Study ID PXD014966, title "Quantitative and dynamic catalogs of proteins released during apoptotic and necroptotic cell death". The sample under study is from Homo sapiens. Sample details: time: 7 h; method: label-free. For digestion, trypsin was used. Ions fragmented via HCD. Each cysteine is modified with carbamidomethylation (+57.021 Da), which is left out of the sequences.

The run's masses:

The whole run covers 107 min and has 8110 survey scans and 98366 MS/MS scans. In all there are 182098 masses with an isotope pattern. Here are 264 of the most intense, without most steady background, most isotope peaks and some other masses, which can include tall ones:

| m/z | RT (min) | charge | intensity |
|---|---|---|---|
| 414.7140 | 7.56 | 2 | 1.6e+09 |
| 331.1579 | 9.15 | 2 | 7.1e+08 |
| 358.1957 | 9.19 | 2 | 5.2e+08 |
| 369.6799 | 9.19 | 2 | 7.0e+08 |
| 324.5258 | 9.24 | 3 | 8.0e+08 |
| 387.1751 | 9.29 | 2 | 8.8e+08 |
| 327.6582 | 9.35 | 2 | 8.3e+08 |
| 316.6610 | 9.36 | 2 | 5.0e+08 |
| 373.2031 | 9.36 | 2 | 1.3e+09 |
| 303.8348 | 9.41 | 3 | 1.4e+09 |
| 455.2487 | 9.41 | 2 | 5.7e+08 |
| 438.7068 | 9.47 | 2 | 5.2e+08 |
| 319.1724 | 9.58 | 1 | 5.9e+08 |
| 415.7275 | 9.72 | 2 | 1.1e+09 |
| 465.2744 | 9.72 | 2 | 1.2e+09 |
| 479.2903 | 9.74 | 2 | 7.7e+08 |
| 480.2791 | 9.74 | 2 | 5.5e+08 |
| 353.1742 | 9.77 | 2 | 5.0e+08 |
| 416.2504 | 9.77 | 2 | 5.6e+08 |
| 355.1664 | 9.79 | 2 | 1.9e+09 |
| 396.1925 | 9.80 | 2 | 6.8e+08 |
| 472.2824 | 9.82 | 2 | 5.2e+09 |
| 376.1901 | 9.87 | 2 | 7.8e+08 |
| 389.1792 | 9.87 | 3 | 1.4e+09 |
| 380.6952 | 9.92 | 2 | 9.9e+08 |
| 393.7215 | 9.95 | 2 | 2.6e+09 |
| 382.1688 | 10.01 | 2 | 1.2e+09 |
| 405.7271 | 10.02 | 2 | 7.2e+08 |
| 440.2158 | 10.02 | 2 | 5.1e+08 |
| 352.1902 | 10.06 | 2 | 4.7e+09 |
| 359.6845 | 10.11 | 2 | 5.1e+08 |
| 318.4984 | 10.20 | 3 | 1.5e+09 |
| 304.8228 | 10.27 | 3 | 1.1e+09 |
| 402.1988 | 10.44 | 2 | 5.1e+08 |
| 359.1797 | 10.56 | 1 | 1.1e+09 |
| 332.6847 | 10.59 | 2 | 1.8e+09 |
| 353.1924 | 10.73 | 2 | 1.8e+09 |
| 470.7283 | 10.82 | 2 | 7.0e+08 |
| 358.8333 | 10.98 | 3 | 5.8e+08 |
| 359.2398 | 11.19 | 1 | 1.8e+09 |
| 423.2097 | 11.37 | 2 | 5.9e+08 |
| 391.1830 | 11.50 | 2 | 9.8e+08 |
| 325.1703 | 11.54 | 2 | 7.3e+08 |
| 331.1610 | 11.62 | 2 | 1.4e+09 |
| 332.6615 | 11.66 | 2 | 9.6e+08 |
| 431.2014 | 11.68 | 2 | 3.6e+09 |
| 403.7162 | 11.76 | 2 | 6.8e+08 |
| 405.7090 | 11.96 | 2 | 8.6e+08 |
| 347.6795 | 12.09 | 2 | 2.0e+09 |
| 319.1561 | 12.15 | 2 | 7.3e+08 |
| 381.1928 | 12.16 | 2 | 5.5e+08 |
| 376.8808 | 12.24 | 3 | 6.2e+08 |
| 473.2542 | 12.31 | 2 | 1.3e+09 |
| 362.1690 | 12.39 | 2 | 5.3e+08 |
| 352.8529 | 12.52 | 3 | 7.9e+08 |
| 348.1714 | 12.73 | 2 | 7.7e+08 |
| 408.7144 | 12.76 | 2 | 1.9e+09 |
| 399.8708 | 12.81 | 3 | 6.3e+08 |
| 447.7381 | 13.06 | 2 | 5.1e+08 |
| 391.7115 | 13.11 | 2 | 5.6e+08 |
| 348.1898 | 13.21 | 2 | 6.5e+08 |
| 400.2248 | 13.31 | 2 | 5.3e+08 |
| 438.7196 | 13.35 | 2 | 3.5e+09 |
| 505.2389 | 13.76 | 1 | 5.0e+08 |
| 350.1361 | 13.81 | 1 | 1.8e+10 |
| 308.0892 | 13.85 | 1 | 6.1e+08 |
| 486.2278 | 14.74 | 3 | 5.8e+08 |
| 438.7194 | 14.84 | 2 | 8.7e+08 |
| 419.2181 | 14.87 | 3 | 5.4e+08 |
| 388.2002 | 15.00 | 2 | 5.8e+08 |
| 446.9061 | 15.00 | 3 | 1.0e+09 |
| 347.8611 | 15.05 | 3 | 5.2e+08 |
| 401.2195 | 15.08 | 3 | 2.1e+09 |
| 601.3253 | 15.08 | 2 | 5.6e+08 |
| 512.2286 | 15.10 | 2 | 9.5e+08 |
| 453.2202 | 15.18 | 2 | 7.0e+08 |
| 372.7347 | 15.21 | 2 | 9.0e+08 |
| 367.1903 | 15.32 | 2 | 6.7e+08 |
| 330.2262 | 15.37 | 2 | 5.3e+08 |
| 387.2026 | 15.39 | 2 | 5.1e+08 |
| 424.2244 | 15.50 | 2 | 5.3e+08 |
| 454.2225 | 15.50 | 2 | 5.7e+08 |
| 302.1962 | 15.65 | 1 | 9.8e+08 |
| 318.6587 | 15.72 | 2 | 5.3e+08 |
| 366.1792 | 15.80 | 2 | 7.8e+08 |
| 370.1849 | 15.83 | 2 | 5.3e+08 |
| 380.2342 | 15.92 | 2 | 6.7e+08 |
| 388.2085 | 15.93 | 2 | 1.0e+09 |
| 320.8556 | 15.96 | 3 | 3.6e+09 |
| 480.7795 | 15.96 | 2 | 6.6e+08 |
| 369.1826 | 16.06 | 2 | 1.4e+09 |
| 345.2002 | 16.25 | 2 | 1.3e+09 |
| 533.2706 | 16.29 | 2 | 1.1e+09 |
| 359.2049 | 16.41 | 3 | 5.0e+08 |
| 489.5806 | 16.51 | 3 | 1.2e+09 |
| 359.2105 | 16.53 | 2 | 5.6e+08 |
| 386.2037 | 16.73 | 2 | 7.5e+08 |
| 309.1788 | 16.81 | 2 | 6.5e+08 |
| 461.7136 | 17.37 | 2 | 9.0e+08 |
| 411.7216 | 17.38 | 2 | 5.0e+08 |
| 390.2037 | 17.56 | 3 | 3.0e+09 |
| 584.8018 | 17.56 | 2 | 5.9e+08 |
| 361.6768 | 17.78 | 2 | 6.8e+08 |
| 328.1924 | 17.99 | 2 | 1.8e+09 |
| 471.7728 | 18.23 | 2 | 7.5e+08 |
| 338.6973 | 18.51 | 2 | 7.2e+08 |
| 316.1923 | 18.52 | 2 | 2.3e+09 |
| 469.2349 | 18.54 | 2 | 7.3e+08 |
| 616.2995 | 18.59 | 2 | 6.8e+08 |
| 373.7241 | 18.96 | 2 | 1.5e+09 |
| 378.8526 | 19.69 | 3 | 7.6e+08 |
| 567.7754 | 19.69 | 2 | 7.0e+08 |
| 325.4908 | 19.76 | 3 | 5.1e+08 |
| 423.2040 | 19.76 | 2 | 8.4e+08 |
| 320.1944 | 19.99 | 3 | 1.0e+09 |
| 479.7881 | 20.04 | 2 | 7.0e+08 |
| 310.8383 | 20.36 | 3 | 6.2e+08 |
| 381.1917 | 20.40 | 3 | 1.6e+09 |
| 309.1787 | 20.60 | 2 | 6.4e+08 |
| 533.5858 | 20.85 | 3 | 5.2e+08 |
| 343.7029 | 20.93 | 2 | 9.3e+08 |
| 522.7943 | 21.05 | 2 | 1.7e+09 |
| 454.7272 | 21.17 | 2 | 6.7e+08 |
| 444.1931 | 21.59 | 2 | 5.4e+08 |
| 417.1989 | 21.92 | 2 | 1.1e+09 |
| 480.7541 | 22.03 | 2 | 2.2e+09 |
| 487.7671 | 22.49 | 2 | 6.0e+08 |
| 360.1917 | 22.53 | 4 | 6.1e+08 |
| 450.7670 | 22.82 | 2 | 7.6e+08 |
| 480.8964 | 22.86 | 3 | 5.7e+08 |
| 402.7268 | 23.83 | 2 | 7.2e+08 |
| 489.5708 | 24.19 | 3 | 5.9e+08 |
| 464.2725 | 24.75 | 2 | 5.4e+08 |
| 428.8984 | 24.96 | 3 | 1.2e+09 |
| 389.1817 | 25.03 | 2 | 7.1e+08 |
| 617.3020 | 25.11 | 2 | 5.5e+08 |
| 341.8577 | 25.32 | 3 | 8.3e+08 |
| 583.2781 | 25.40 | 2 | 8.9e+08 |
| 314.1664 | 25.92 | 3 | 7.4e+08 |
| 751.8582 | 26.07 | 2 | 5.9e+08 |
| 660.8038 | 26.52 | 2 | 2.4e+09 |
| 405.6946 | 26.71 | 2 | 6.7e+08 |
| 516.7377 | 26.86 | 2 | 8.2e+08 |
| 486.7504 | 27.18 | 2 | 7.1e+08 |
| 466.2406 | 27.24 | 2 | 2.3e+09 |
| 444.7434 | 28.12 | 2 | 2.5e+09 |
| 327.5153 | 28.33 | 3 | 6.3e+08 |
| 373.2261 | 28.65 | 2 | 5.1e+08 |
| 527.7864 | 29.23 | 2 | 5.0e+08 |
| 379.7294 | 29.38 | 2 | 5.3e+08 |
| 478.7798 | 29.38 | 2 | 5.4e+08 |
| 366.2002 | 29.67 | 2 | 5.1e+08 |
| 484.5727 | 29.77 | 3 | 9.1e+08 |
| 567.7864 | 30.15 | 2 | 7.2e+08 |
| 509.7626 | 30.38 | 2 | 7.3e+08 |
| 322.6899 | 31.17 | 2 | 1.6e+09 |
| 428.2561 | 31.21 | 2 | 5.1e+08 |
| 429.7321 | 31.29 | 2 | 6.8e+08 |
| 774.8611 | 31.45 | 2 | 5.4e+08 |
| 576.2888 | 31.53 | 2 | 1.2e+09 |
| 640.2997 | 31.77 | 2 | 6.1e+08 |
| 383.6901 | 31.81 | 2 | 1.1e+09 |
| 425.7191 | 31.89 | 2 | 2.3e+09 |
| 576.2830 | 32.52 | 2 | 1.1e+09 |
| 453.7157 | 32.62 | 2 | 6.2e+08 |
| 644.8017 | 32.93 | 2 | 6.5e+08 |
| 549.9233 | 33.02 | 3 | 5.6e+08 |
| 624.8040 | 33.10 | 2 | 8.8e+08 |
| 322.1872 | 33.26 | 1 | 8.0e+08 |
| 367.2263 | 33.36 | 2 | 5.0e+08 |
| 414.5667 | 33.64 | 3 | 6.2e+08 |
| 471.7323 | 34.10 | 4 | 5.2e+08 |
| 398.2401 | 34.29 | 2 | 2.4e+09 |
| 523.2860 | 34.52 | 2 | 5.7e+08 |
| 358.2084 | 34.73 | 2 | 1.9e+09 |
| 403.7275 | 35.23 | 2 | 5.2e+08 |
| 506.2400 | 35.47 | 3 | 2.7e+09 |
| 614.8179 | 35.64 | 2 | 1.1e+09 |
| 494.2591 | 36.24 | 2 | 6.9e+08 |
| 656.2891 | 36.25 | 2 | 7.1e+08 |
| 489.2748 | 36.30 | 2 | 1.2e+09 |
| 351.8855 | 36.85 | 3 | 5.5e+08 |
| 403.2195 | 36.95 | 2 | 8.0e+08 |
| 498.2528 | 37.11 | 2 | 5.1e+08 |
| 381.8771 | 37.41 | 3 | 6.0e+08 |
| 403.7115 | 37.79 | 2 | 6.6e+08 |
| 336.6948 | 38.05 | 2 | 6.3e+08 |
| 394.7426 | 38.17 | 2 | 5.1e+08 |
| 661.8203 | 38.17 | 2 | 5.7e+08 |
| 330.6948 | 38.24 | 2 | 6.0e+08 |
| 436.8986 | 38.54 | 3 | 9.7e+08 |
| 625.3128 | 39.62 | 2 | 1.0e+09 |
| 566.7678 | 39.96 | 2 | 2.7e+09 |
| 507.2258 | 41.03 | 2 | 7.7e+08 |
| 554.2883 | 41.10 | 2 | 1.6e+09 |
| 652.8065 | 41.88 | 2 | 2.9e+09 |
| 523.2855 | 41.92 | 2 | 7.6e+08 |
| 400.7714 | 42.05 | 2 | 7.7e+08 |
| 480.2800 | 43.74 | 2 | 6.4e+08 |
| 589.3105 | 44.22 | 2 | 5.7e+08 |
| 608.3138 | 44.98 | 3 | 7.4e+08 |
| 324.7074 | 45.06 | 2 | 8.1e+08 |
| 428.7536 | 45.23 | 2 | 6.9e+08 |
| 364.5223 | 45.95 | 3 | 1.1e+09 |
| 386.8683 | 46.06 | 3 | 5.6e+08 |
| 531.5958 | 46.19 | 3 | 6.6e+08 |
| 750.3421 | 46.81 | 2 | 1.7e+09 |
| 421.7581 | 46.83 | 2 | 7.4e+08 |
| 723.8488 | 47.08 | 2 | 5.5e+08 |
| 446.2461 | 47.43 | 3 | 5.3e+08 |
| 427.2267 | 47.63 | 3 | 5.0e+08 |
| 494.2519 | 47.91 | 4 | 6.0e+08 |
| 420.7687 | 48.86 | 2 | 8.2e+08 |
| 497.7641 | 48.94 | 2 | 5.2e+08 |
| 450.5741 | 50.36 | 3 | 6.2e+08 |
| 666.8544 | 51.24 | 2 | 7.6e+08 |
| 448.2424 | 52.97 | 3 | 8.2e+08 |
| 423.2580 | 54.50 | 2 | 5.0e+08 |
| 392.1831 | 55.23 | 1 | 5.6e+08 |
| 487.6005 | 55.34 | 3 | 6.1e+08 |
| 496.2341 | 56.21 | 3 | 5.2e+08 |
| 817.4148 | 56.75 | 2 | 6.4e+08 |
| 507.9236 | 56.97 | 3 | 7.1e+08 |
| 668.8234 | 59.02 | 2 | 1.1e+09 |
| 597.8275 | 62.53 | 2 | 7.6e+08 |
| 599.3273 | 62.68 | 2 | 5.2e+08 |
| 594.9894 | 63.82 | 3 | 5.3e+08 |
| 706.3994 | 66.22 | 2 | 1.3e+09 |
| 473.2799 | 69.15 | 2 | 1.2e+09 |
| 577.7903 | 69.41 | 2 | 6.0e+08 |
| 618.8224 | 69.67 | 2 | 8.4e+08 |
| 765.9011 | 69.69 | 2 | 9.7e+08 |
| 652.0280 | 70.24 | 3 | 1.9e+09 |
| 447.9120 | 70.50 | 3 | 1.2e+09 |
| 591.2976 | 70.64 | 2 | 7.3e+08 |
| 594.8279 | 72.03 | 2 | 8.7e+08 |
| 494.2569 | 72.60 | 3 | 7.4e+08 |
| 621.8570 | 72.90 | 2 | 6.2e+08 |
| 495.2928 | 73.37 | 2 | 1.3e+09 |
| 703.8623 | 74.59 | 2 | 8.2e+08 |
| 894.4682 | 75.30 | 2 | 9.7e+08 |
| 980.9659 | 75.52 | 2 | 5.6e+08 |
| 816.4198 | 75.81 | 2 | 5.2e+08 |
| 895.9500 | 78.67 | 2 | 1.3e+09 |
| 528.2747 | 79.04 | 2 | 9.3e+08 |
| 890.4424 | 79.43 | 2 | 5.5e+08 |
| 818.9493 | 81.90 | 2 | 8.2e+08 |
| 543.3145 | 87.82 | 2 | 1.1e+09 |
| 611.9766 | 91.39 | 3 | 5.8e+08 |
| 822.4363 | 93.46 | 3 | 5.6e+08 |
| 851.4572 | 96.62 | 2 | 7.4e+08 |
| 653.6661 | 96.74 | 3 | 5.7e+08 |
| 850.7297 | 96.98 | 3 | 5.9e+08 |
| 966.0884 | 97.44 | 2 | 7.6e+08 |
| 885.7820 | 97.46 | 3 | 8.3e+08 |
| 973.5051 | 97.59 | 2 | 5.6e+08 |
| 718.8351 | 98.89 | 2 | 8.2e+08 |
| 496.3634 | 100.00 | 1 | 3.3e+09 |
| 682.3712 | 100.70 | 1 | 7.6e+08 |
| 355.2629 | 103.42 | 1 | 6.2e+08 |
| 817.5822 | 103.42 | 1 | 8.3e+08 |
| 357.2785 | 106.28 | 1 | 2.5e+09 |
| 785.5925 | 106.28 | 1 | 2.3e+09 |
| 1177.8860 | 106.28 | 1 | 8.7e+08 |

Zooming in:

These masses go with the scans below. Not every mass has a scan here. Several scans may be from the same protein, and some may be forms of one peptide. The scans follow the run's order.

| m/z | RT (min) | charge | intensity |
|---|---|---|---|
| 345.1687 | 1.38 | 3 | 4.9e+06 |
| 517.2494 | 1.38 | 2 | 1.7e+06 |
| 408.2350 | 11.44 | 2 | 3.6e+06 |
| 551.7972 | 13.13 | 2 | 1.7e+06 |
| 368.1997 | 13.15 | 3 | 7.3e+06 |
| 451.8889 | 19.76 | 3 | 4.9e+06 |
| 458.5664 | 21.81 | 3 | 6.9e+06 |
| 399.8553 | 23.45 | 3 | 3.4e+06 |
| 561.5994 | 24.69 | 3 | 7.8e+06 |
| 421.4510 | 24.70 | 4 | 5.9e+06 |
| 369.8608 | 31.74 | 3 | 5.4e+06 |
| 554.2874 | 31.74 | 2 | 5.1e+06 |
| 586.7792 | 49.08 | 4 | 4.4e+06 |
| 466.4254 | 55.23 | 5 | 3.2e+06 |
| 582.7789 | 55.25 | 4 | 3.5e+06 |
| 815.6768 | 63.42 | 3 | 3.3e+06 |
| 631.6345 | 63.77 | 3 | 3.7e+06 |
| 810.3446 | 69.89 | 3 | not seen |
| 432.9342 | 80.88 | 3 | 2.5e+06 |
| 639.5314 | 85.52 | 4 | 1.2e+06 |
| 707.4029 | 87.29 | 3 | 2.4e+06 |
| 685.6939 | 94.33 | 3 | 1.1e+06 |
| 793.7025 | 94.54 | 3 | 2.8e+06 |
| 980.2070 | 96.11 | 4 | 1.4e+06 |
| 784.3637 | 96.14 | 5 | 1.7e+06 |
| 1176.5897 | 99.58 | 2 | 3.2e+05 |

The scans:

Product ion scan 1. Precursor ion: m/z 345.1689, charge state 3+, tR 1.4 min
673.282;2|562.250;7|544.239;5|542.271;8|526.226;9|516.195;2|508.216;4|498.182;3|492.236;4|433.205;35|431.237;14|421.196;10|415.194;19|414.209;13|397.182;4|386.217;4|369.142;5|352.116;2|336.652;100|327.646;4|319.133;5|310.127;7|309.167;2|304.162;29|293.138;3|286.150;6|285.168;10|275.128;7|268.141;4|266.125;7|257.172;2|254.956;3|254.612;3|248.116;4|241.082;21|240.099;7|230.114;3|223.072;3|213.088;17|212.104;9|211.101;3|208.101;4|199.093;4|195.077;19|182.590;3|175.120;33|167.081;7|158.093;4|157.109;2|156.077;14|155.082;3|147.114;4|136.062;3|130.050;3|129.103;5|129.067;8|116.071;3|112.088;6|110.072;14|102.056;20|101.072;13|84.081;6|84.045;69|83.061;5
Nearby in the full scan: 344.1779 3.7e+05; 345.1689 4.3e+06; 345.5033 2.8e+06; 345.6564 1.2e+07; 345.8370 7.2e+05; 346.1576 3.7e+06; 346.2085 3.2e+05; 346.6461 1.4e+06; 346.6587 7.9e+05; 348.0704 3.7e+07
Peak assignments:
Imm-E-18	84.045
Imm-Q	101.072
Imm-E	102.056
Imm-H	110.072
Imm-R-17	112.088
y1	156.077
y3^2+	182.590
b3-17^2+	199.093
y4^2+	211.101
a2	257.172
b2-17	268.141
y2-18	275.128
b2	285.168
y2	293.138
a3	386.217
b3-17	397.182
b3	414.209
y4	421.196
y5	492.236
b4	542.271
Matches:
  RQEQAGAHH | confident, 99%
From: Cytochrome c oxidase assembly factor 4 homolog, mitochondrial (COA4, Q9NYJ1)

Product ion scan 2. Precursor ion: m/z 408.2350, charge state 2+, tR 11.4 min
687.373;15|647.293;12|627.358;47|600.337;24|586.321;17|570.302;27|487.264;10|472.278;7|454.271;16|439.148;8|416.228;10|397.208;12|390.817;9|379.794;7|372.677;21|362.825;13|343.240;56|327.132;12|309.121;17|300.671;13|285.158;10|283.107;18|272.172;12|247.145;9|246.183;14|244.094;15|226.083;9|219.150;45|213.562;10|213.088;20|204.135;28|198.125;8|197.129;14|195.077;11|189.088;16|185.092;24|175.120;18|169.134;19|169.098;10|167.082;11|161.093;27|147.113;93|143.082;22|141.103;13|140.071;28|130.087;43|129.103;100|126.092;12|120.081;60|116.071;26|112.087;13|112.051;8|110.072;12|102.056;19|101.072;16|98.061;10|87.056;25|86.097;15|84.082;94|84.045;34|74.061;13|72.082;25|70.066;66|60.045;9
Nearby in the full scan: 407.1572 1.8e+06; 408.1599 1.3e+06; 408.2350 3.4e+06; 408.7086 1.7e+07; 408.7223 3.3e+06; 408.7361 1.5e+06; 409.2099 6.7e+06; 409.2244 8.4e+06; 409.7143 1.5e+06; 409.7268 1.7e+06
Peak assignments:
Imm-S	60.045
Imm-P	70.066
Imm-K-17	84.082
Imm-L/I	86.097
y1-18	129.103
y1-17	130.087
y1	147.113
b2-18	198.125
y2	204.135
y6^2+	300.671
int. PALD	397.208
y6	600.337
y7	687.373
Matches:
  KSPALDGK | confident, 98%
From: Inositol hexakisphosphate and diphosphoinositol-pentakisphosphate kinase 2 (PPIP5K2, O43314) (or a close relative)

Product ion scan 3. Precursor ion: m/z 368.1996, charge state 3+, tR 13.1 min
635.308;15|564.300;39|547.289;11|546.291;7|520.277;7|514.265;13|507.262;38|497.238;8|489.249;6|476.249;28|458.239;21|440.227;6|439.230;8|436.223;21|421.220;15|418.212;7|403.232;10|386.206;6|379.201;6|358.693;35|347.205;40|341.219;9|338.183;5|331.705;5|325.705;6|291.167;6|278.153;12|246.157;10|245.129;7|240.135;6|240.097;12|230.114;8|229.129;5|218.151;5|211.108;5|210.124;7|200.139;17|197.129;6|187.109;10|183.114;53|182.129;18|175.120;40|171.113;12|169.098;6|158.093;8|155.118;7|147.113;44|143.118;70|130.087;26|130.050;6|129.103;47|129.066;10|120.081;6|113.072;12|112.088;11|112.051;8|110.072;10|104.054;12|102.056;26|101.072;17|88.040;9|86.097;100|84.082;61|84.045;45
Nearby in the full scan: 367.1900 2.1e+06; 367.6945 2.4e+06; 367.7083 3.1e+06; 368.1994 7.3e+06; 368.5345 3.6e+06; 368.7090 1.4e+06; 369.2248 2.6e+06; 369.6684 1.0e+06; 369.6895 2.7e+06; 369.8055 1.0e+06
Peak assignments:
Imm-E-18	84.045
Imm-K-17	84.082
Imm-L/I	86.097
Imm-Q	101.072
Imm-E	102.056
Imm-R-17	112.088
b2-18^2+	120.081
y1-17	158.093
y1	175.120
y2-17	229.129
y4-17^2+	230.114
b2-17	240.135
y2	246.157
y3	347.205
b3	386.206
y4-18	458.239
y4	476.249
b4-17	497.238
b4	514.265
Matches:
  KQEQLETAR | confident, 99%
From: Glycerol-3-phosphate dehydrogenase, mitochondrial (GPD2, P43304)

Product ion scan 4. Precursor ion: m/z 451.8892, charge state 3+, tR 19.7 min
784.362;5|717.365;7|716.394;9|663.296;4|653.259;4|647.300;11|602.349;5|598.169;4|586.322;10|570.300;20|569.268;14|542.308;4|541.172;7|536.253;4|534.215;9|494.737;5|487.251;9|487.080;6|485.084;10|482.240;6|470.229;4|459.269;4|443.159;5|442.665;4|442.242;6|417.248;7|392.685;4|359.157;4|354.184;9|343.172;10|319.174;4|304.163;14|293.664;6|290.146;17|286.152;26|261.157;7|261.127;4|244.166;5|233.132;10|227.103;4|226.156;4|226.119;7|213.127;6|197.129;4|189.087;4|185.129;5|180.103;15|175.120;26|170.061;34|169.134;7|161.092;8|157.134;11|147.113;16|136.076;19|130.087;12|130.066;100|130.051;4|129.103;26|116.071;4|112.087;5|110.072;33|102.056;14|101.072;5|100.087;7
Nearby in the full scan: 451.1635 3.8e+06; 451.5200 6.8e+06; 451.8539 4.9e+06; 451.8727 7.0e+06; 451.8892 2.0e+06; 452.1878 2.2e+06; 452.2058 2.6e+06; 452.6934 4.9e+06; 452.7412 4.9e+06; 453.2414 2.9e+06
Peak assignments:
Imm-Q	101.072
Imm-E	102.056
Imm-H	110.072
Imm-R-17	112.087
y1	175.120
y2	290.146
b3	343.172
b6^2+	354.184
y6^2+	392.685
b4	442.242
y4	534.215
a5	542.308
b5	570.300
y5	647.300
y6	784.362
Matches:
  RADVQHLEDDR | confident, 99%
From: Centrosomal protein of 55 kDa (CEP55, Q53EZ4)

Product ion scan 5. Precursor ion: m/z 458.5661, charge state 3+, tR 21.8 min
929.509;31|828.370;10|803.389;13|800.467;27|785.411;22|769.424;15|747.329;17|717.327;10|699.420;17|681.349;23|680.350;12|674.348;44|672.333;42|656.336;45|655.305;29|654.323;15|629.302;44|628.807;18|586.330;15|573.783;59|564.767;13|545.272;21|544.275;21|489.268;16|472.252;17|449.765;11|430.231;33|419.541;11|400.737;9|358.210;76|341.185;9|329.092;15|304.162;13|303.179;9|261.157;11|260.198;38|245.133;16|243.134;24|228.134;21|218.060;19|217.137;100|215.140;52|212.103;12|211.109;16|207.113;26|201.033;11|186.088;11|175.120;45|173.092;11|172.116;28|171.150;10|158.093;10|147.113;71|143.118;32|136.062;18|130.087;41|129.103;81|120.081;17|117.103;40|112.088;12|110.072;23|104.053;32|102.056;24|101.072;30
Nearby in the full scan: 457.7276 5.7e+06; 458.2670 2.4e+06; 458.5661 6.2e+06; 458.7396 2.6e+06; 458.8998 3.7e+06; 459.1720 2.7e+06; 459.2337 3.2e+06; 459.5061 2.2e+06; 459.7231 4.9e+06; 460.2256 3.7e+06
Peak assignments:
Imm-Q	101.072
Imm-E	102.056
Imm-R-17	112.088
y1-18	129.103
y1-17	130.087
y1	147.113
b2-17	211.109
b2	228.134
y7^2+	400.737
y4	430.231
y9^2+	545.272
y10^2+	573.783
y5	586.330
y11-18^2+	628.807
y11-17^2+	629.302
y6	699.420
y7	800.467
y8	929.509
Matches:
  VQGCETLRPGEK | confident, 99%
From: Semaphorin-4A (SEMA4A, Q9H3S1)

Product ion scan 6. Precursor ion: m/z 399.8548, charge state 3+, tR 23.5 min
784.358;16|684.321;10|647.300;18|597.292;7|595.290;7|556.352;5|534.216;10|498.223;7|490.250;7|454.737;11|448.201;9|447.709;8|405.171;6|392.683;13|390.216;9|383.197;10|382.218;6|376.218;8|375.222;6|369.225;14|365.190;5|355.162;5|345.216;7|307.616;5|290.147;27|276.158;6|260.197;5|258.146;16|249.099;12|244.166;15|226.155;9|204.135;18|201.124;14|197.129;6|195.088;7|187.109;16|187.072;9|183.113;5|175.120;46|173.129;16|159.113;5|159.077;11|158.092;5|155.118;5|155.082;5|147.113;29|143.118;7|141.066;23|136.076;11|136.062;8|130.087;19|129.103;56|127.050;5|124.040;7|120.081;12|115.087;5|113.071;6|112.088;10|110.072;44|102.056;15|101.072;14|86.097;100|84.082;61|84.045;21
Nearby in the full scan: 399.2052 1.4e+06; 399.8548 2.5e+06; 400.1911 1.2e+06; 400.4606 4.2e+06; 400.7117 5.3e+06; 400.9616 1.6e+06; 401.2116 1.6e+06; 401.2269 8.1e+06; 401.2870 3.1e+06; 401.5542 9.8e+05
Compared with scan 4, the neutral mass is about 156.10 Da lighter. Shared peaks include scan 4's y1, y2, y4, y5, y6 and y6^2+. Moved by the same mass: that scan's b3 to 187.072 (b2 here).
Peak assignments:
Imm-E-18	84.045
Imm-L/I	86.097
Imm-Q	101.072
Imm-E	102.056
Imm-H	110.072
Imm-R-17	112.088
y1-17	158.092
a2	159.077
y1	175.120
b2	187.072
a3	258.146
y2	290.147
y6^2+	392.683
y3	405.171
y7-18^2+	447.709
y7-17^2+	448.201
y4	534.216
y5	647.300
y6	784.358
Matches:
  ADVQHLEDDR | confident, 99%
From: Centrosomal protein of 55 kDa (CEP55, Q53EZ4)

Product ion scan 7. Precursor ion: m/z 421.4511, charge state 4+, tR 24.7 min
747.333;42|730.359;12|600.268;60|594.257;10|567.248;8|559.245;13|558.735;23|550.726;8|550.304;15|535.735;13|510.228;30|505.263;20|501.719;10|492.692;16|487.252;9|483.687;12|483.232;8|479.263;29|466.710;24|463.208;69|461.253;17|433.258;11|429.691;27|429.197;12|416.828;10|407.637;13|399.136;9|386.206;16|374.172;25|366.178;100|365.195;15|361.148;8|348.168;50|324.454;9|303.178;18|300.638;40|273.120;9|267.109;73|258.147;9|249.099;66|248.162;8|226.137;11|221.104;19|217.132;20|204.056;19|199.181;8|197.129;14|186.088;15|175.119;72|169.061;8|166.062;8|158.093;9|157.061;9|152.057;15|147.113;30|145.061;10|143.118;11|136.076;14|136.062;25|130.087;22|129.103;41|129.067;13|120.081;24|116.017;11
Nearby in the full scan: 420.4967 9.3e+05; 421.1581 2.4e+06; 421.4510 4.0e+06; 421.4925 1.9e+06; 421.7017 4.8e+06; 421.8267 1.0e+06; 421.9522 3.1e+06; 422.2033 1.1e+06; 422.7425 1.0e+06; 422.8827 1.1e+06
Peak assignments:
Imm-F	120.081
int. SG	145.061
y1-17	158.093
y1	175.119
int. AN	186.088
b2-18	249.099
b2	267.109
int. ANS	273.120
y4^2+	300.638
y2	303.178
b3-18	348.168
b3	366.178
y5^2+	374.172
int. IANS	386.206
y6-17^2+	429.691
b4-18	461.253
y3	463.208
y7^2+	466.710
b4	479.263
y8-17^2+	501.719
y8^2+	510.228
b5	550.304
y9-17^2+	558.735
y9^2+	567.248
y10-17^2+	594.257
y4	600.268
y5	747.333
Matches:
  EHVIANSGQFHCQR | confident, 99%
From: Nck-associated protein 1-like (NCKAP1L, P55160)

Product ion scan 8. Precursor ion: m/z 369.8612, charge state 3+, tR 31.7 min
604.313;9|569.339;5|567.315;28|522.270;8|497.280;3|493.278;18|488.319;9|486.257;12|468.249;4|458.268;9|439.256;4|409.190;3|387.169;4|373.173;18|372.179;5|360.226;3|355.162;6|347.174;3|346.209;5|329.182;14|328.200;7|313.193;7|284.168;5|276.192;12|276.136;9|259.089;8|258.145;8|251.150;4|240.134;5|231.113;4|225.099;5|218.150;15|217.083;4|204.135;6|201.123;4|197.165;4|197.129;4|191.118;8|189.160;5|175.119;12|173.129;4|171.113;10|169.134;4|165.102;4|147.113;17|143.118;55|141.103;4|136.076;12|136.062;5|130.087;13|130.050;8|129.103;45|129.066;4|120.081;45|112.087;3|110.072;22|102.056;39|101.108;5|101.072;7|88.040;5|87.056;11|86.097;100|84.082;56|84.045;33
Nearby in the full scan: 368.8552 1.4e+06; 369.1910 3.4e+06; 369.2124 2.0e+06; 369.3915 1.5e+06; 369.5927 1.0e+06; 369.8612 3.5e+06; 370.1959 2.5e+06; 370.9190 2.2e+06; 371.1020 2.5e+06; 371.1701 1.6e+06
Peak assignments:
Imm-E-18	84.045
Imm-K-17	84.082
Imm-L/I	86.097
Imm-D	88.040
Imm-Q	101.072
a1	101.108
Imm-E	102.056
Imm-F	120.081
y1-18	129.103
y1-17	130.087
y1	147.113
y2-17	201.123
y2	218.150
b2-18	240.134
b2	258.145
y3-18	328.200
y3-17	329.182
y3	346.209
int. FQA	347.174
b3-18	355.162
b3	373.173
b4-18	468.249
b4	486.257
y4	493.278
y5-18	604.313
Matches:
  KEDLEFQAK | confident, 99%
From: DNA repair protein complementing XP-C cells (XPC, Q01831)

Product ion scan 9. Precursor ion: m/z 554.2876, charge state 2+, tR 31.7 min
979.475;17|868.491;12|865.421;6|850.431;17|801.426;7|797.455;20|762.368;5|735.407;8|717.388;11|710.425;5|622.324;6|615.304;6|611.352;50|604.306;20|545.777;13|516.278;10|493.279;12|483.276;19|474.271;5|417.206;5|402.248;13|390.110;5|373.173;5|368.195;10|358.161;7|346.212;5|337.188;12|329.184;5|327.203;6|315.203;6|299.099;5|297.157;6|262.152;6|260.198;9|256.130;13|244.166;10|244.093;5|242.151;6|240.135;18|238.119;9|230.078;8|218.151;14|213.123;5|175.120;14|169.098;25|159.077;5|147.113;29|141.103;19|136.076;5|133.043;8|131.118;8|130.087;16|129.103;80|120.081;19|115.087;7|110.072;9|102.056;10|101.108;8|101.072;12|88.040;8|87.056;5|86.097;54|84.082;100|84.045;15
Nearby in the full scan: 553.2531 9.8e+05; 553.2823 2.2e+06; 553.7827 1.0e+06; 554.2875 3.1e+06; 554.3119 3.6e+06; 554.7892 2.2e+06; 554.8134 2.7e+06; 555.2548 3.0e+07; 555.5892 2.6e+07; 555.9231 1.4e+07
The same neutral mass as scan 8, in a different charge state and at about the same time. Recurring here: that scan's b3, y1, y2, y3 and y4.
Peak assignments:
Imm-E-18	84.045
Imm-K-17	84.082
Imm-L/I	86.097
Imm-D	88.040
Imm-Q	101.072
a1	101.108
Imm-E	102.056
Imm-F	120.081
y1-18	129.103
y1-17	130.087
y1	147.113
y2	218.151
b2-18	240.135
y3-17	329.184
y3	346.212
int. EDL	358.161
b3	373.173
y7-17^2+	417.206
y4	493.279
precursor-17^2+	545.777
y5-18	604.306
b5	615.304
y5	622.324
y6-18	717.388
y6	735.407
b6	762.368
y7	850.431
y8	979.475
Matches:
  KEDLEFQAK | confident, 99%
From: DNA repair protein complementing XP-C cells (XPC, Q01831)

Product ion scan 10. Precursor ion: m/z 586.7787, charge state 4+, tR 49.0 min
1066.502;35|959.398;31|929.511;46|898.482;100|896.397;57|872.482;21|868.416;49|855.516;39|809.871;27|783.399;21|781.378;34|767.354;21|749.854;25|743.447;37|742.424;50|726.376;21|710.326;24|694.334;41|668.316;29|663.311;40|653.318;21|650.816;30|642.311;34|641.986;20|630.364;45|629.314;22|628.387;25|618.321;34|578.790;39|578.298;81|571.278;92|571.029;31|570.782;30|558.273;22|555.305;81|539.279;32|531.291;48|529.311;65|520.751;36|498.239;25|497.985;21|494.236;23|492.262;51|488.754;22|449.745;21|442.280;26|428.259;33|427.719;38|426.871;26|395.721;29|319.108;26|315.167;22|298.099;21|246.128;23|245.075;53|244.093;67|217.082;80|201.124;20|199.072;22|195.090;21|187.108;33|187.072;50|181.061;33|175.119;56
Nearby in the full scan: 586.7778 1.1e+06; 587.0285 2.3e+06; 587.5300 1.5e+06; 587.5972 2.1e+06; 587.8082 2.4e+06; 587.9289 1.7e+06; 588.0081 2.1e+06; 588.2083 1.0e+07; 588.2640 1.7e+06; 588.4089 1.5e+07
Peak assignments:
y1	175.119
b2	187.072
b3	244.093
y5^2+	315.167
y8-64^2+	395.721
y12^3+	426.871
y8^2+	427.719
y10-64^2+	488.754
y4	492.262
b5	494.236
y10^2+	520.751
y11-64^2+	539.279
precursor-64^4+	570.782
precursor-64^4+ M+1	571.029
y11^2+	571.278
y5	629.314
y18^3+	663.311
y13^2+	668.316
y6	726.376
b7	767.354
y7	783.399
b16^2+	809.871
b8	896.397
b10	1066.502
Matches:
  DAGLHCLELGHTGEAGPHAM[Oxidation]VR | confident, 99%
From: Phosphoribosylformylglycinamidine synthase (PFAS, O15067)

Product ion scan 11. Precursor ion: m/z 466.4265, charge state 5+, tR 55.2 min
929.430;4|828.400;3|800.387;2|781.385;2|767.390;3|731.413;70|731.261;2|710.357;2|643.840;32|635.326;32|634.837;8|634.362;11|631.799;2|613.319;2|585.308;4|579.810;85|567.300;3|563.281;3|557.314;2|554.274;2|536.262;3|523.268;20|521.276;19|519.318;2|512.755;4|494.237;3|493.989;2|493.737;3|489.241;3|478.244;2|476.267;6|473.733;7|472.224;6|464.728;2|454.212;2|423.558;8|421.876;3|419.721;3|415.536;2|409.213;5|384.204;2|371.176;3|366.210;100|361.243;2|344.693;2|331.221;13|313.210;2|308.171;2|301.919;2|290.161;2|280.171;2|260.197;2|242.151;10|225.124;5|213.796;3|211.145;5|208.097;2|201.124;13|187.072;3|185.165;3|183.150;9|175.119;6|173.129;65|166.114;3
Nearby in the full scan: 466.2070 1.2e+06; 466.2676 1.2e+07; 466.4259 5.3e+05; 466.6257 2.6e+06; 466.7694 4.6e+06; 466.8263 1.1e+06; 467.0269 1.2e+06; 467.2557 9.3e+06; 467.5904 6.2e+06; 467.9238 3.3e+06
Against scan 10, this peptide measures about 15.99 Da lighter. Shared peaks include that scan's b2, b5 and y1. Shifted by that mass, divided by the ion's charge: scan 10's y4 to 476.267, y5 to 613.319, y8^2+ to 419.721, y10^2+ to 512.755, y11^2+ to 563.281.
Peak assignments:
y1	175.119
b2	187.072
y7^2+	384.204
y8^2+	419.721
y4	476.267
y14^3+	478.244
b5	494.237
y10^2+	512.755
y11-18^2+	554.274
y11^2+	563.281
y5	613.319
y15^2+	781.385
Matches:
  DAGLHCLELGHTGEAGPHAMVR | fairly confident, 90%
From: Phosphoribosylformylglycinamidine synthase (PFAS, O15067)

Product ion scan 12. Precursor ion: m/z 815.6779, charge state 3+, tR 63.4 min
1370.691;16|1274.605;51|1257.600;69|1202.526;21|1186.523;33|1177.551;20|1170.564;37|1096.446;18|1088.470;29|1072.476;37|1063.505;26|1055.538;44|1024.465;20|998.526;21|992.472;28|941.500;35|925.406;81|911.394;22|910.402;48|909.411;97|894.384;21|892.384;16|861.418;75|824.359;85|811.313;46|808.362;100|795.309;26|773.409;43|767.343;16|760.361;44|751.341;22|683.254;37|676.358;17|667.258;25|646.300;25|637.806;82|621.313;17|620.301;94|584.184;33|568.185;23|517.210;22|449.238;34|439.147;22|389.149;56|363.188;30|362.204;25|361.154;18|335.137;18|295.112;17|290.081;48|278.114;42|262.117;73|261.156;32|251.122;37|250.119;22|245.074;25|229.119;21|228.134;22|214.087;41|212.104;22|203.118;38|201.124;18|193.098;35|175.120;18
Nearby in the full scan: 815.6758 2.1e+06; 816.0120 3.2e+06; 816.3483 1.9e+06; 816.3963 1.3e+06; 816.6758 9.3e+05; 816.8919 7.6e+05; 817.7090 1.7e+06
Peak assignments:
y2	261.156
b2	295.112
int. GYN	335.137
y3	362.204
int. CEV	389.149
y4	449.238
int. CEVQ	517.210
b4	584.184
y6	620.301
b5	683.254
y7	751.341
y8	808.362
b6	811.313
y9	909.411
y10	1072.476
b9	1096.446
y11	1186.523
Matches:
  FM[Oxidation]CEVQVEGYNYTGMGNSTNK | confident, 98%
From: ATP-dependent RNA helicase A (DHX9, Q08211)

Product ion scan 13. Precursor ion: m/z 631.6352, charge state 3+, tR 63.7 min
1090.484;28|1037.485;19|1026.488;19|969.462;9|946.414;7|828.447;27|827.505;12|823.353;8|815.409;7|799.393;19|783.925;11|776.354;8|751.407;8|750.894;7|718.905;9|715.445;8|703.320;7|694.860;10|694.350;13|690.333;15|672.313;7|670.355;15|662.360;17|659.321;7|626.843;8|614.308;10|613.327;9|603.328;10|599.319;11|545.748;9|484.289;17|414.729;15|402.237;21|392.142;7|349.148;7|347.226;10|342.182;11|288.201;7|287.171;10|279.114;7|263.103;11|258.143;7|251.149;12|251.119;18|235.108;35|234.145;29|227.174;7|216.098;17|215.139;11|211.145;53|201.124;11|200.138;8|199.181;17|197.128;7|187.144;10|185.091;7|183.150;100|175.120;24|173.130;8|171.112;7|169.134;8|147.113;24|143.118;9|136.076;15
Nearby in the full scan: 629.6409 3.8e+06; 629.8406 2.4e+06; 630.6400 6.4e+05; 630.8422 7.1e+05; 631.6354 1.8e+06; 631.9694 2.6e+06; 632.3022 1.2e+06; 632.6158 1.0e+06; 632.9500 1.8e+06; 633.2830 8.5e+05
Peak assignments:
int. GI-28	143.118
y1	147.113
int. GI	171.112
int. IS-28	173.130
a2	183.150
int. IS	201.124
b2	211.145
y2	234.145
int. FS	235.108
int. HI	251.149
int. IGS	258.143
b3	342.182
y3	347.226
y4	484.289
y10^2+	545.748
y5	599.319
y13^2+	659.321
y6	670.355
b7-18	672.313
b7	690.333
y15^2+	776.354
y7	799.393
y8	946.414
y9-64	969.462
y10-64	1026.488
y10	1090.484
Matches:
  PIMFSGGIGSM[Oxidation]EADHISK | confident, 99%
From: Phosphoribosylformylglycinamidine synthase (PFAS, O15067)

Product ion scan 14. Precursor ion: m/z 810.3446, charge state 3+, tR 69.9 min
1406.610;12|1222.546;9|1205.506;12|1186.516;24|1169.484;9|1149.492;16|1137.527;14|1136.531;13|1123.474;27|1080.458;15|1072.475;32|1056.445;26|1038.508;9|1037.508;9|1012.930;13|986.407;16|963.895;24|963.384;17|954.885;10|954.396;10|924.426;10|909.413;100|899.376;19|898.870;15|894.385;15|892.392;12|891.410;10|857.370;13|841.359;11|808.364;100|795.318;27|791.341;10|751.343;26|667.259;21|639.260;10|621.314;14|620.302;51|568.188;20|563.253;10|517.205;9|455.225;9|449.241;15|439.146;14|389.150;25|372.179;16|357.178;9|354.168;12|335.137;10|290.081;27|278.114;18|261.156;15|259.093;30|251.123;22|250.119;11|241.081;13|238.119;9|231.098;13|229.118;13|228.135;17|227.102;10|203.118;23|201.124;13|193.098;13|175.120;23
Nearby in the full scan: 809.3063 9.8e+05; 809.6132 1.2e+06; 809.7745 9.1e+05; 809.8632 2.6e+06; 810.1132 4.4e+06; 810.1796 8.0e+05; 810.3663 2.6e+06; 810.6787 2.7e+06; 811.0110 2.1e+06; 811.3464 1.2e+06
Against scan 12, this peptide measures about 16.00 Da lighter. Shared peaks include that scan's y2, y4, y6, y7, y8, y9, y10 and y11. Shifted by that mass: scan 12's b4 to 568.188, b5 to 667.259, b6 to 795.318, b9 to 1080.458.
Peak assignments:
int. EV-28	201.124
int. VQ	228.135
int. EV	229.118
int. YN-28	250.119
a2	251.123
y2	261.156
int. YN	278.114
int. CE	290.081
int. GYN	335.137
int. EVQ	357.178
int. CEV	389.150
b3	439.146
y4	449.241
int. CEVQ	517.205
b4	568.188
y6	620.302
a5	639.260
b5	667.259
y7	751.343
y8-17	791.341
b6	795.318
y8	808.364
y9-18	891.410
y9-17	892.392
b7	894.385
y9	909.413
y10	1072.475
b9	1080.458
y11-17	1169.484
y11	1186.516
y13	1406.610
Matches:
  FMCEVQVEGYNYTGMGNSTNK | confident, 99%
From: ATP-dependent RNA helicase A (DHX9, Q08211)

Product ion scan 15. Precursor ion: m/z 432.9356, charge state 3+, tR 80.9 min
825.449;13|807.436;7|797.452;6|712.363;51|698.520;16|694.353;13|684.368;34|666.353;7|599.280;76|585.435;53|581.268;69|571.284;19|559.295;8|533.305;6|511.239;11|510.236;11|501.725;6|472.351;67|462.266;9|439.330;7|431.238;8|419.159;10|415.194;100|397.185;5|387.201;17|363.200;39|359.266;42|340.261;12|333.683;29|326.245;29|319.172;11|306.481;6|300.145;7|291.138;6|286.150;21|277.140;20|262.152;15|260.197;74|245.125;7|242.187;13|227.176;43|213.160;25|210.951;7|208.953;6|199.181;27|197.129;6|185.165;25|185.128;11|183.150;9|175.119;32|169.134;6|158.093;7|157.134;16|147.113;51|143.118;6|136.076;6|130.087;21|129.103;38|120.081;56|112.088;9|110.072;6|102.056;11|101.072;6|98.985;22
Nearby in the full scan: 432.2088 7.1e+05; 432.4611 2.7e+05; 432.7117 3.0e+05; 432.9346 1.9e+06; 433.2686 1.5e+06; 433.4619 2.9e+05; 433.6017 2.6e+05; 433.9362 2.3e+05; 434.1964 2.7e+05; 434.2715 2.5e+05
Peak assignments:
Imm-E	102.056
Imm-R-17	112.088
y1-18	129.103
y1-17	130.087
y1	147.113
int. LV-28	185.165
int. LL-28	199.181
int. LV	213.160
int. LL	227.176
y2-18	242.187
y2	260.197
b2	286.150
b5-18^2+	291.138
b5^2+	300.145
int. LLV	326.245
int. LLL	340.261
y3	359.266
a3	387.201
b3-18	397.185
b3	415.194
int. LLLV	439.330
y4	472.351
a5	571.284
b5-18	581.268
y5	585.435
b5	599.280
a6	684.368
b6-18	694.353
y6	698.520
b6	712.363
a7	797.452
b7-18	807.436
b7	825.449
Matches:
  REEPSLLLVLK | confident, 99%
From: Inositol hexakisphosphate and diphosphoinositol-pentakisphosphate kinase 2 (PPIP5K2, O43314)

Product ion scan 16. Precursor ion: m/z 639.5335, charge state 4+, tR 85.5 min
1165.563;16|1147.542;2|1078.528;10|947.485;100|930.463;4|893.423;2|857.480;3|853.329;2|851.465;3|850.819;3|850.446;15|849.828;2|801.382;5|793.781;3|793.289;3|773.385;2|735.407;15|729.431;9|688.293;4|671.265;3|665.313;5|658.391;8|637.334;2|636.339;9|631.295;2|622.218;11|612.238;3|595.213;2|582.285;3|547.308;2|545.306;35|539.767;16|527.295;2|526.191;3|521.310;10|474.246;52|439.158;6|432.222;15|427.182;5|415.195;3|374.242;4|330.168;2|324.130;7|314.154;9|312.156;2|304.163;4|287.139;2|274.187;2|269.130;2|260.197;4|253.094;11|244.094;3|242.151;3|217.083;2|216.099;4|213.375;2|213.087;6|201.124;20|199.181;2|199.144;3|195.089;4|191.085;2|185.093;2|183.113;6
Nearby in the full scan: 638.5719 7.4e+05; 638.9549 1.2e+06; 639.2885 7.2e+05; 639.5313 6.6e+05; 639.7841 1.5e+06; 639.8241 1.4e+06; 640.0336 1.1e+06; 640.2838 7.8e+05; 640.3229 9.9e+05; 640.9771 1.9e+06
Peak assignments:
a2	216.099
b2	244.094
y2-17	287.139
y2	304.163
y3-17	415.195
y3	432.222
y4-18	527.295
y4	545.306
y5	658.391
y6	729.431
b13^2+	849.828
y7	857.480
Matches:
  NELM[Oxidation]YQLEQDHDLQAILQER plus an iron(III) ion in place of three protons (+52.911 Da), site not determined | tentative, 40%
From: ATP-dependent RNA helicase A (DHX9, Q08211), if the peptide is right

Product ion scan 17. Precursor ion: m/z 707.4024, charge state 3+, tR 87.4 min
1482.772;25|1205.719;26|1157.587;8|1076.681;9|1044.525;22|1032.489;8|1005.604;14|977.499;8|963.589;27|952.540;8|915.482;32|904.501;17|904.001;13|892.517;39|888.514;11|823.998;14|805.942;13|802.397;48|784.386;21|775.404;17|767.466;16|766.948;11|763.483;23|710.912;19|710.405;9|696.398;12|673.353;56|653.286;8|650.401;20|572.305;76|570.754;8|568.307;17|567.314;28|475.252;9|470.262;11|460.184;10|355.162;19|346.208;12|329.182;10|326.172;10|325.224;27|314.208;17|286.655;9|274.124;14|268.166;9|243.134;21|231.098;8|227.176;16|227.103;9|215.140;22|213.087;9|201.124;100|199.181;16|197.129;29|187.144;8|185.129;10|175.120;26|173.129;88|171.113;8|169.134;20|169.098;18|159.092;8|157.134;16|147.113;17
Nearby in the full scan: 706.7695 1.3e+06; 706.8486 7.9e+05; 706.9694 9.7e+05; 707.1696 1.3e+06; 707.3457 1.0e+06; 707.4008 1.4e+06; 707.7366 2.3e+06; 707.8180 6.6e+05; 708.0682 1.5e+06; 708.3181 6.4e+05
Peak assignments:
y1	147.113
int. PV-28	169.134
a2	173.129
int. PV	197.129
int. LL-28	199.181
b2	201.124
int. ET-18	213.087
int. EI-28	215.140
int. PE	227.103
int. LL	227.176
int. ET	231.098
int. EI	243.134
y5^2+	286.655
b3	314.208
int. PVK	325.224
int. PVE	326.172
y3-17	329.182
y3	346.208
int. PEQ	355.162
y4	475.252
y5	572.305
y6	673.353
y7-18	784.386
y7	802.397
y14^2+	805.942
y16^2+	904.001
y16^2+ M+1	904.501
y8	915.482
b9	963.589
y9	1044.525
b10	1076.681
b11	1205.719
y13	1482.772
Matches:
  SLLPVKPVEIEIETPEQAK | confident, 99%
From: DNA repair protein complementing XP-C cells (XPC, Q01831)

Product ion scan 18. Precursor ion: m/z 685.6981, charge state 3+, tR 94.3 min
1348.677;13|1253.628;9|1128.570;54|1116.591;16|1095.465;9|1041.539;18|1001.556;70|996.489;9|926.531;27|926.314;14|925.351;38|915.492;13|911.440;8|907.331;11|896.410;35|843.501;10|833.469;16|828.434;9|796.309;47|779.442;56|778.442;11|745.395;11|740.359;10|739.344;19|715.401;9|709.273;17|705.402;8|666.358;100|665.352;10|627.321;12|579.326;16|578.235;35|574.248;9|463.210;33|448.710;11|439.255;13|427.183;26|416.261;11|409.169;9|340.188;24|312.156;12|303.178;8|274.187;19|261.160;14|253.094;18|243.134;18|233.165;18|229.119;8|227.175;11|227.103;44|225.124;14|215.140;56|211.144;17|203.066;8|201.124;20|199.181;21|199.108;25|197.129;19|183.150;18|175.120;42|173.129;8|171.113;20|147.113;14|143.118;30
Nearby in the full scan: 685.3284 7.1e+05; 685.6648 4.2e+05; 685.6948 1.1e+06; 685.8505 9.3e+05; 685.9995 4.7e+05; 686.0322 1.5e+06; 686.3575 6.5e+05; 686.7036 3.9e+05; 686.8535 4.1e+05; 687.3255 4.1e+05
Peak assignments:
y1	175.120
a2	199.108
b2	227.103
b3	340.188
y12^2+	627.321
y6	705.402
y8	833.469
y10	1001.556
y11	1116.591
y12	1253.628
Matches:
  PELYLSVHDPAGALQAAFR | leaning, 80%
From: Tapasin (TAPBP, O15533), if the peptide is right

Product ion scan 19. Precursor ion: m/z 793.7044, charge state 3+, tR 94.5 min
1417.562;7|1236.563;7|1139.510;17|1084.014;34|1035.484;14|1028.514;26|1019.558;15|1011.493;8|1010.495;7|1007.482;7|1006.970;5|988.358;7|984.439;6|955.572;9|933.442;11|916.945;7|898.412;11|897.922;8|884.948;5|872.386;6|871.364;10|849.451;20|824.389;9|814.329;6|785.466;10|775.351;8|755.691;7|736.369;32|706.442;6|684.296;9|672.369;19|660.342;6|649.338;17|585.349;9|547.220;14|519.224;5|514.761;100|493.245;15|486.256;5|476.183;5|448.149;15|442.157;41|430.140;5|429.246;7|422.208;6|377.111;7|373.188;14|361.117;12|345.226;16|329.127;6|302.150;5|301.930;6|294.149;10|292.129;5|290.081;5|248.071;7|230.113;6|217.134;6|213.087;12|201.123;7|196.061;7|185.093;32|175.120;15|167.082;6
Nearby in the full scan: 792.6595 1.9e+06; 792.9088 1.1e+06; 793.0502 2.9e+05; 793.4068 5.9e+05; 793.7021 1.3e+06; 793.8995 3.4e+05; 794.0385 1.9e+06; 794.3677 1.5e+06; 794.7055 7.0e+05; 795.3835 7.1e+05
Peak assignments:
y2	294.149
b3-18	329.127
int. CEA	361.117
int. PFQ	373.188
int. SCE	377.111
y3	422.208
y4-64	429.246
int. PGDGD	442.157
int. SCEA	448.149
b4	476.183
y4	493.245
a5	519.224
b5	547.220
y6	649.338
y7-64	672.369
y7	736.369
y8	849.451
y18-64^2+	884.948
y18^2+	916.945
y10	1019.558
b14	1417.562
Matches:
  VSCEAPGDGDPFQGLLSGVAQM[Oxidation]K | confident, 99%
From: EKC/KEOPS complex subunit GON7 (GON7, Q9BXV9)

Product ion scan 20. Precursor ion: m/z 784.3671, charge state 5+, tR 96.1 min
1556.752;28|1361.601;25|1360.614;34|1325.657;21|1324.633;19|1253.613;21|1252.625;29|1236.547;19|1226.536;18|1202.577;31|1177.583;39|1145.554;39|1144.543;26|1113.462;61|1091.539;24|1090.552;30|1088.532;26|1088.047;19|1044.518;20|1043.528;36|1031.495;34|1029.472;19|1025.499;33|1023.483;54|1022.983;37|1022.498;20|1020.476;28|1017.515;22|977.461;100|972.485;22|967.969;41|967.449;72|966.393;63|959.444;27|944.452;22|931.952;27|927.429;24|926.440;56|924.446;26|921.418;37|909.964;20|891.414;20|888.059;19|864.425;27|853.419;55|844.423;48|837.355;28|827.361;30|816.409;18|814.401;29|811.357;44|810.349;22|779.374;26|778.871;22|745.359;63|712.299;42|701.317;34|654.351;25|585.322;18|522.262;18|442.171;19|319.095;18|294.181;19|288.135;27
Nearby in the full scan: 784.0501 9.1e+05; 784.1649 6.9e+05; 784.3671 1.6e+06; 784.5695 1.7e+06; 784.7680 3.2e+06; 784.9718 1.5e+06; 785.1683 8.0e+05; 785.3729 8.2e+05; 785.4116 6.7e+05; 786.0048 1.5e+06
Peak assignments:
y2	294.181
b9^2+	522.262
b5	585.322
y5	712.299
b6	745.359
y13^2+	778.871
y13^2+ M+1	779.374
y6	811.357
b7	844.423
b23^3+	853.419
y24^3+	921.418
y7	924.446
b26^3+	944.452
b17^2+	959.444
b8	972.485
y18-18^2+	1020.476
b9-18	1025.499
y18^2+	1029.472
b9	1043.528
y9	1144.543
y11	1360.614
y13	1556.752
Matches:
  KLDIDCVQAITGFDFHGGYSHPVTDGYIVCEEFK | fairly confident, 90%
From: DNA repair protein complementing XP-C cells (XPC, Q01831)

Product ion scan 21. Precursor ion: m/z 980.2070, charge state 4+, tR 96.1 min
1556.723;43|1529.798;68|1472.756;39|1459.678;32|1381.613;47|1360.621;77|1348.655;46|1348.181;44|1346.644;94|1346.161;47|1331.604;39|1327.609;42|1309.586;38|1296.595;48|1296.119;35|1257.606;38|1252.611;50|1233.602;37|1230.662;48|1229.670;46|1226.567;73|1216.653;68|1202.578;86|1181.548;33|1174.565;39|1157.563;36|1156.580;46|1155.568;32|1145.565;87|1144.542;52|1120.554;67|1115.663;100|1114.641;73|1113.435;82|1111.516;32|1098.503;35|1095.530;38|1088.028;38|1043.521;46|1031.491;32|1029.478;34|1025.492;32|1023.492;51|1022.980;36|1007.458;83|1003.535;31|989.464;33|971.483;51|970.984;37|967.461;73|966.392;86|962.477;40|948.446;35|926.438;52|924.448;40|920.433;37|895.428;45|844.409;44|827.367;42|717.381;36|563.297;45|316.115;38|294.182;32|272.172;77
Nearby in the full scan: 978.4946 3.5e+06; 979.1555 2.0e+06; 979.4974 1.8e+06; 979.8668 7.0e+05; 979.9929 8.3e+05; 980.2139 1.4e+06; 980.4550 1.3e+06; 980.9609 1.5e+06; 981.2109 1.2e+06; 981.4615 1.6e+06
Same neutral mass as scan 20, at another charge and at about the same time. Shared peaks include scan 20's b7, b9, y2, y7, y9, y11, y13 and y18^2+.
Peak assignments:
y2	294.182
b7	844.409
y7	924.448
b9-18	1025.492
y18^2+	1029.478
b9	1043.521
y9	1144.542
b21^2+	1181.548
y11	1360.621
y24^2+	1381.613
y12	1459.678
y13	1556.723
Matches:
  KLDIDCVQAITGFDFHGGYSHPVTDGYIVCEEFK | fairly confident, 90%
From: DNA repair protein complementing XP-C cells (XPC, Q01831)

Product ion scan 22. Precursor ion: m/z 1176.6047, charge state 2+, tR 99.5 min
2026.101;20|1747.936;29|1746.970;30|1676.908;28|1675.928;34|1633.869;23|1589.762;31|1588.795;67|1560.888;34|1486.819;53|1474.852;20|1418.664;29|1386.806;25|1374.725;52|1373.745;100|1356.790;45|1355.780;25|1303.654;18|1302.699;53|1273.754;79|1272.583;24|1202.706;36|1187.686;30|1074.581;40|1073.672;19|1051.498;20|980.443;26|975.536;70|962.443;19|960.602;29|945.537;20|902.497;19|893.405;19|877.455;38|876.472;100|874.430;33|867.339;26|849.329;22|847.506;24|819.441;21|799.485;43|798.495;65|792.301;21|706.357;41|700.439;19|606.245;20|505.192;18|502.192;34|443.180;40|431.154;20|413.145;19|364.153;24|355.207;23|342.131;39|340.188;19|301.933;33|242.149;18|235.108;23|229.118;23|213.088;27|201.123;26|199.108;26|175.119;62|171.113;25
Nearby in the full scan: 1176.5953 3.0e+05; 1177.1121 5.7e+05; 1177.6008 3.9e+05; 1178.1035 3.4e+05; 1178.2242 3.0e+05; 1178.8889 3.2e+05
Peak assignments:
a2	171.113
y1	175.119
b2	199.108
int. PED	342.131
b4	443.180
int. PEDY	505.192
b5	606.245
y6	700.439
b7	792.301
y7	847.506
y8	960.602
y9	1073.672
y10	1202.706
y11	1273.754
y14	1560.888
y15	1675.928
y16	1746.970
Matches:
  TPEDYADSSIAELLFLLEGIR | confident, 99%
From: Nck-associated protein 1-like (NCKAP1L, P55160)

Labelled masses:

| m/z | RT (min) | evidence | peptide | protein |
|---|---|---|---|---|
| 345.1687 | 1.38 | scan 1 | RQEQAGAHH | COA4 |
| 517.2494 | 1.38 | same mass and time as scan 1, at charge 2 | RQEQAGAHH | COA4 |
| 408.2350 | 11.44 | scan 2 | KSPALDGK | PPIP5K2 (or a close relative) |
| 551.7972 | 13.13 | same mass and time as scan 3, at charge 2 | KQEQLETAR | GPD2 |
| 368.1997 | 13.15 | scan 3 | KQEQLETAR | GPD2 |
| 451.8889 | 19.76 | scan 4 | RADVQHLEDDR | CEP55 |
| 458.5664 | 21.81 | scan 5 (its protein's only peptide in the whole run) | VQGCETLRPGEK | SEMA4A (rests on one peptide) |
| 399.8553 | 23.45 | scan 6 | ADVQHLEDDR | CEP55 |
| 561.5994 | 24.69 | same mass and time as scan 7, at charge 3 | EHVIANSGQFHCQR | NCKAP1L |
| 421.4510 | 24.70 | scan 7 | EHVIANSGQFHCQR | NCKAP1L |
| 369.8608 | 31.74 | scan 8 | KEDLEFQAK | XPC |
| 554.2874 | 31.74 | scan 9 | KEDLEFQAK | XPC |
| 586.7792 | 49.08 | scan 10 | DAGLHCLELGHTGEAGPHAM[Oxidation]VR | PFAS |
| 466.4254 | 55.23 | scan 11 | DAGLHCLELGHTGEAGPHAMVR | PFAS |
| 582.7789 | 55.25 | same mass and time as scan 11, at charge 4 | DAGLHCLELGHTGEAGPHAMVR | PFAS |
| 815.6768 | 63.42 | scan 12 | FM[Oxidation]CEVQVEGYNYTGMGNSTNK | DHX9 |
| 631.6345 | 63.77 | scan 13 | PIMFSGGIGSM[Oxidation]EADHISK | PFAS |
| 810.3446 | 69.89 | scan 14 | FMCEVQVEGYNYTGMGNSTNK | DHX9 |
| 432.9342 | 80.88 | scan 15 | REEPSLLLVLK | PPIP5K2 |
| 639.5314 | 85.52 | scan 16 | NELM[Oxidation]YQLEQDHDLQAILQER + an iron(III) ion in place of three protons (+52.911 Da) (site open) (only a guess) | DHX9, if the peptide is right |
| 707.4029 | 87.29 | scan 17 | SLLPVKPVEIEIETPEQAK | XPC |
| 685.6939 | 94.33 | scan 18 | PELYLSVHDPAGALQAAFR (uncertain) | TAPBP, if the peptide is right |
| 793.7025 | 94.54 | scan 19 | VSCEAPGDGDPFQGLLSGVAQM[Oxidation]K | GON7 |
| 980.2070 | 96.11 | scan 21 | KLDIDCVQAITGFDFHGGYSHPVTDGYIVCEEFK | XPC |
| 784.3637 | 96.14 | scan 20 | KLDIDCVQAITGFDFHGGYSHPVTDGYIVCEEFK | XPC |
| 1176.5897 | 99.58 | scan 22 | TPEDYADSSIAELLFLLEGIR | NCKAP1L |

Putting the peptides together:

- Scans 2 and 15: 2 peptides of Inositol hexakisphosphate and diphosphoinositol-pentakisphosphate kinase 2 (PPIP5K2, O43314). These scans cover residues 263-270 and 500-510 of its 1243 residues. 1 of the peptides could also come from a close relative.
- Scans 4 and 6: 2 peptides of Centrosomal protein of 55 kDa (CEP55, Q53EZ4). These scans cover residues 288-298 of its 464 residues.
- Scans 7 and 22: 2 peptides of Nck-associated protein 1-like (NCKAP1L, P55160). These scans cover residues 327-340 and 395-415 of its 1127 residues.
- Scans 8, 9, 17, 20 and 21: 3 peptides of DNA repair protein complementing XP-C cells (XPC, Q01831). These scans cover residues 156-174, 620-628 and 785-818 of its 940 residues.
- Scans 10, 11 and 13: 2 peptides of Phosphoribosylformylglycinamidine synthase (PFAS, O15067). These scans cover residues 423-440 and 970-991 of its 1338 residues.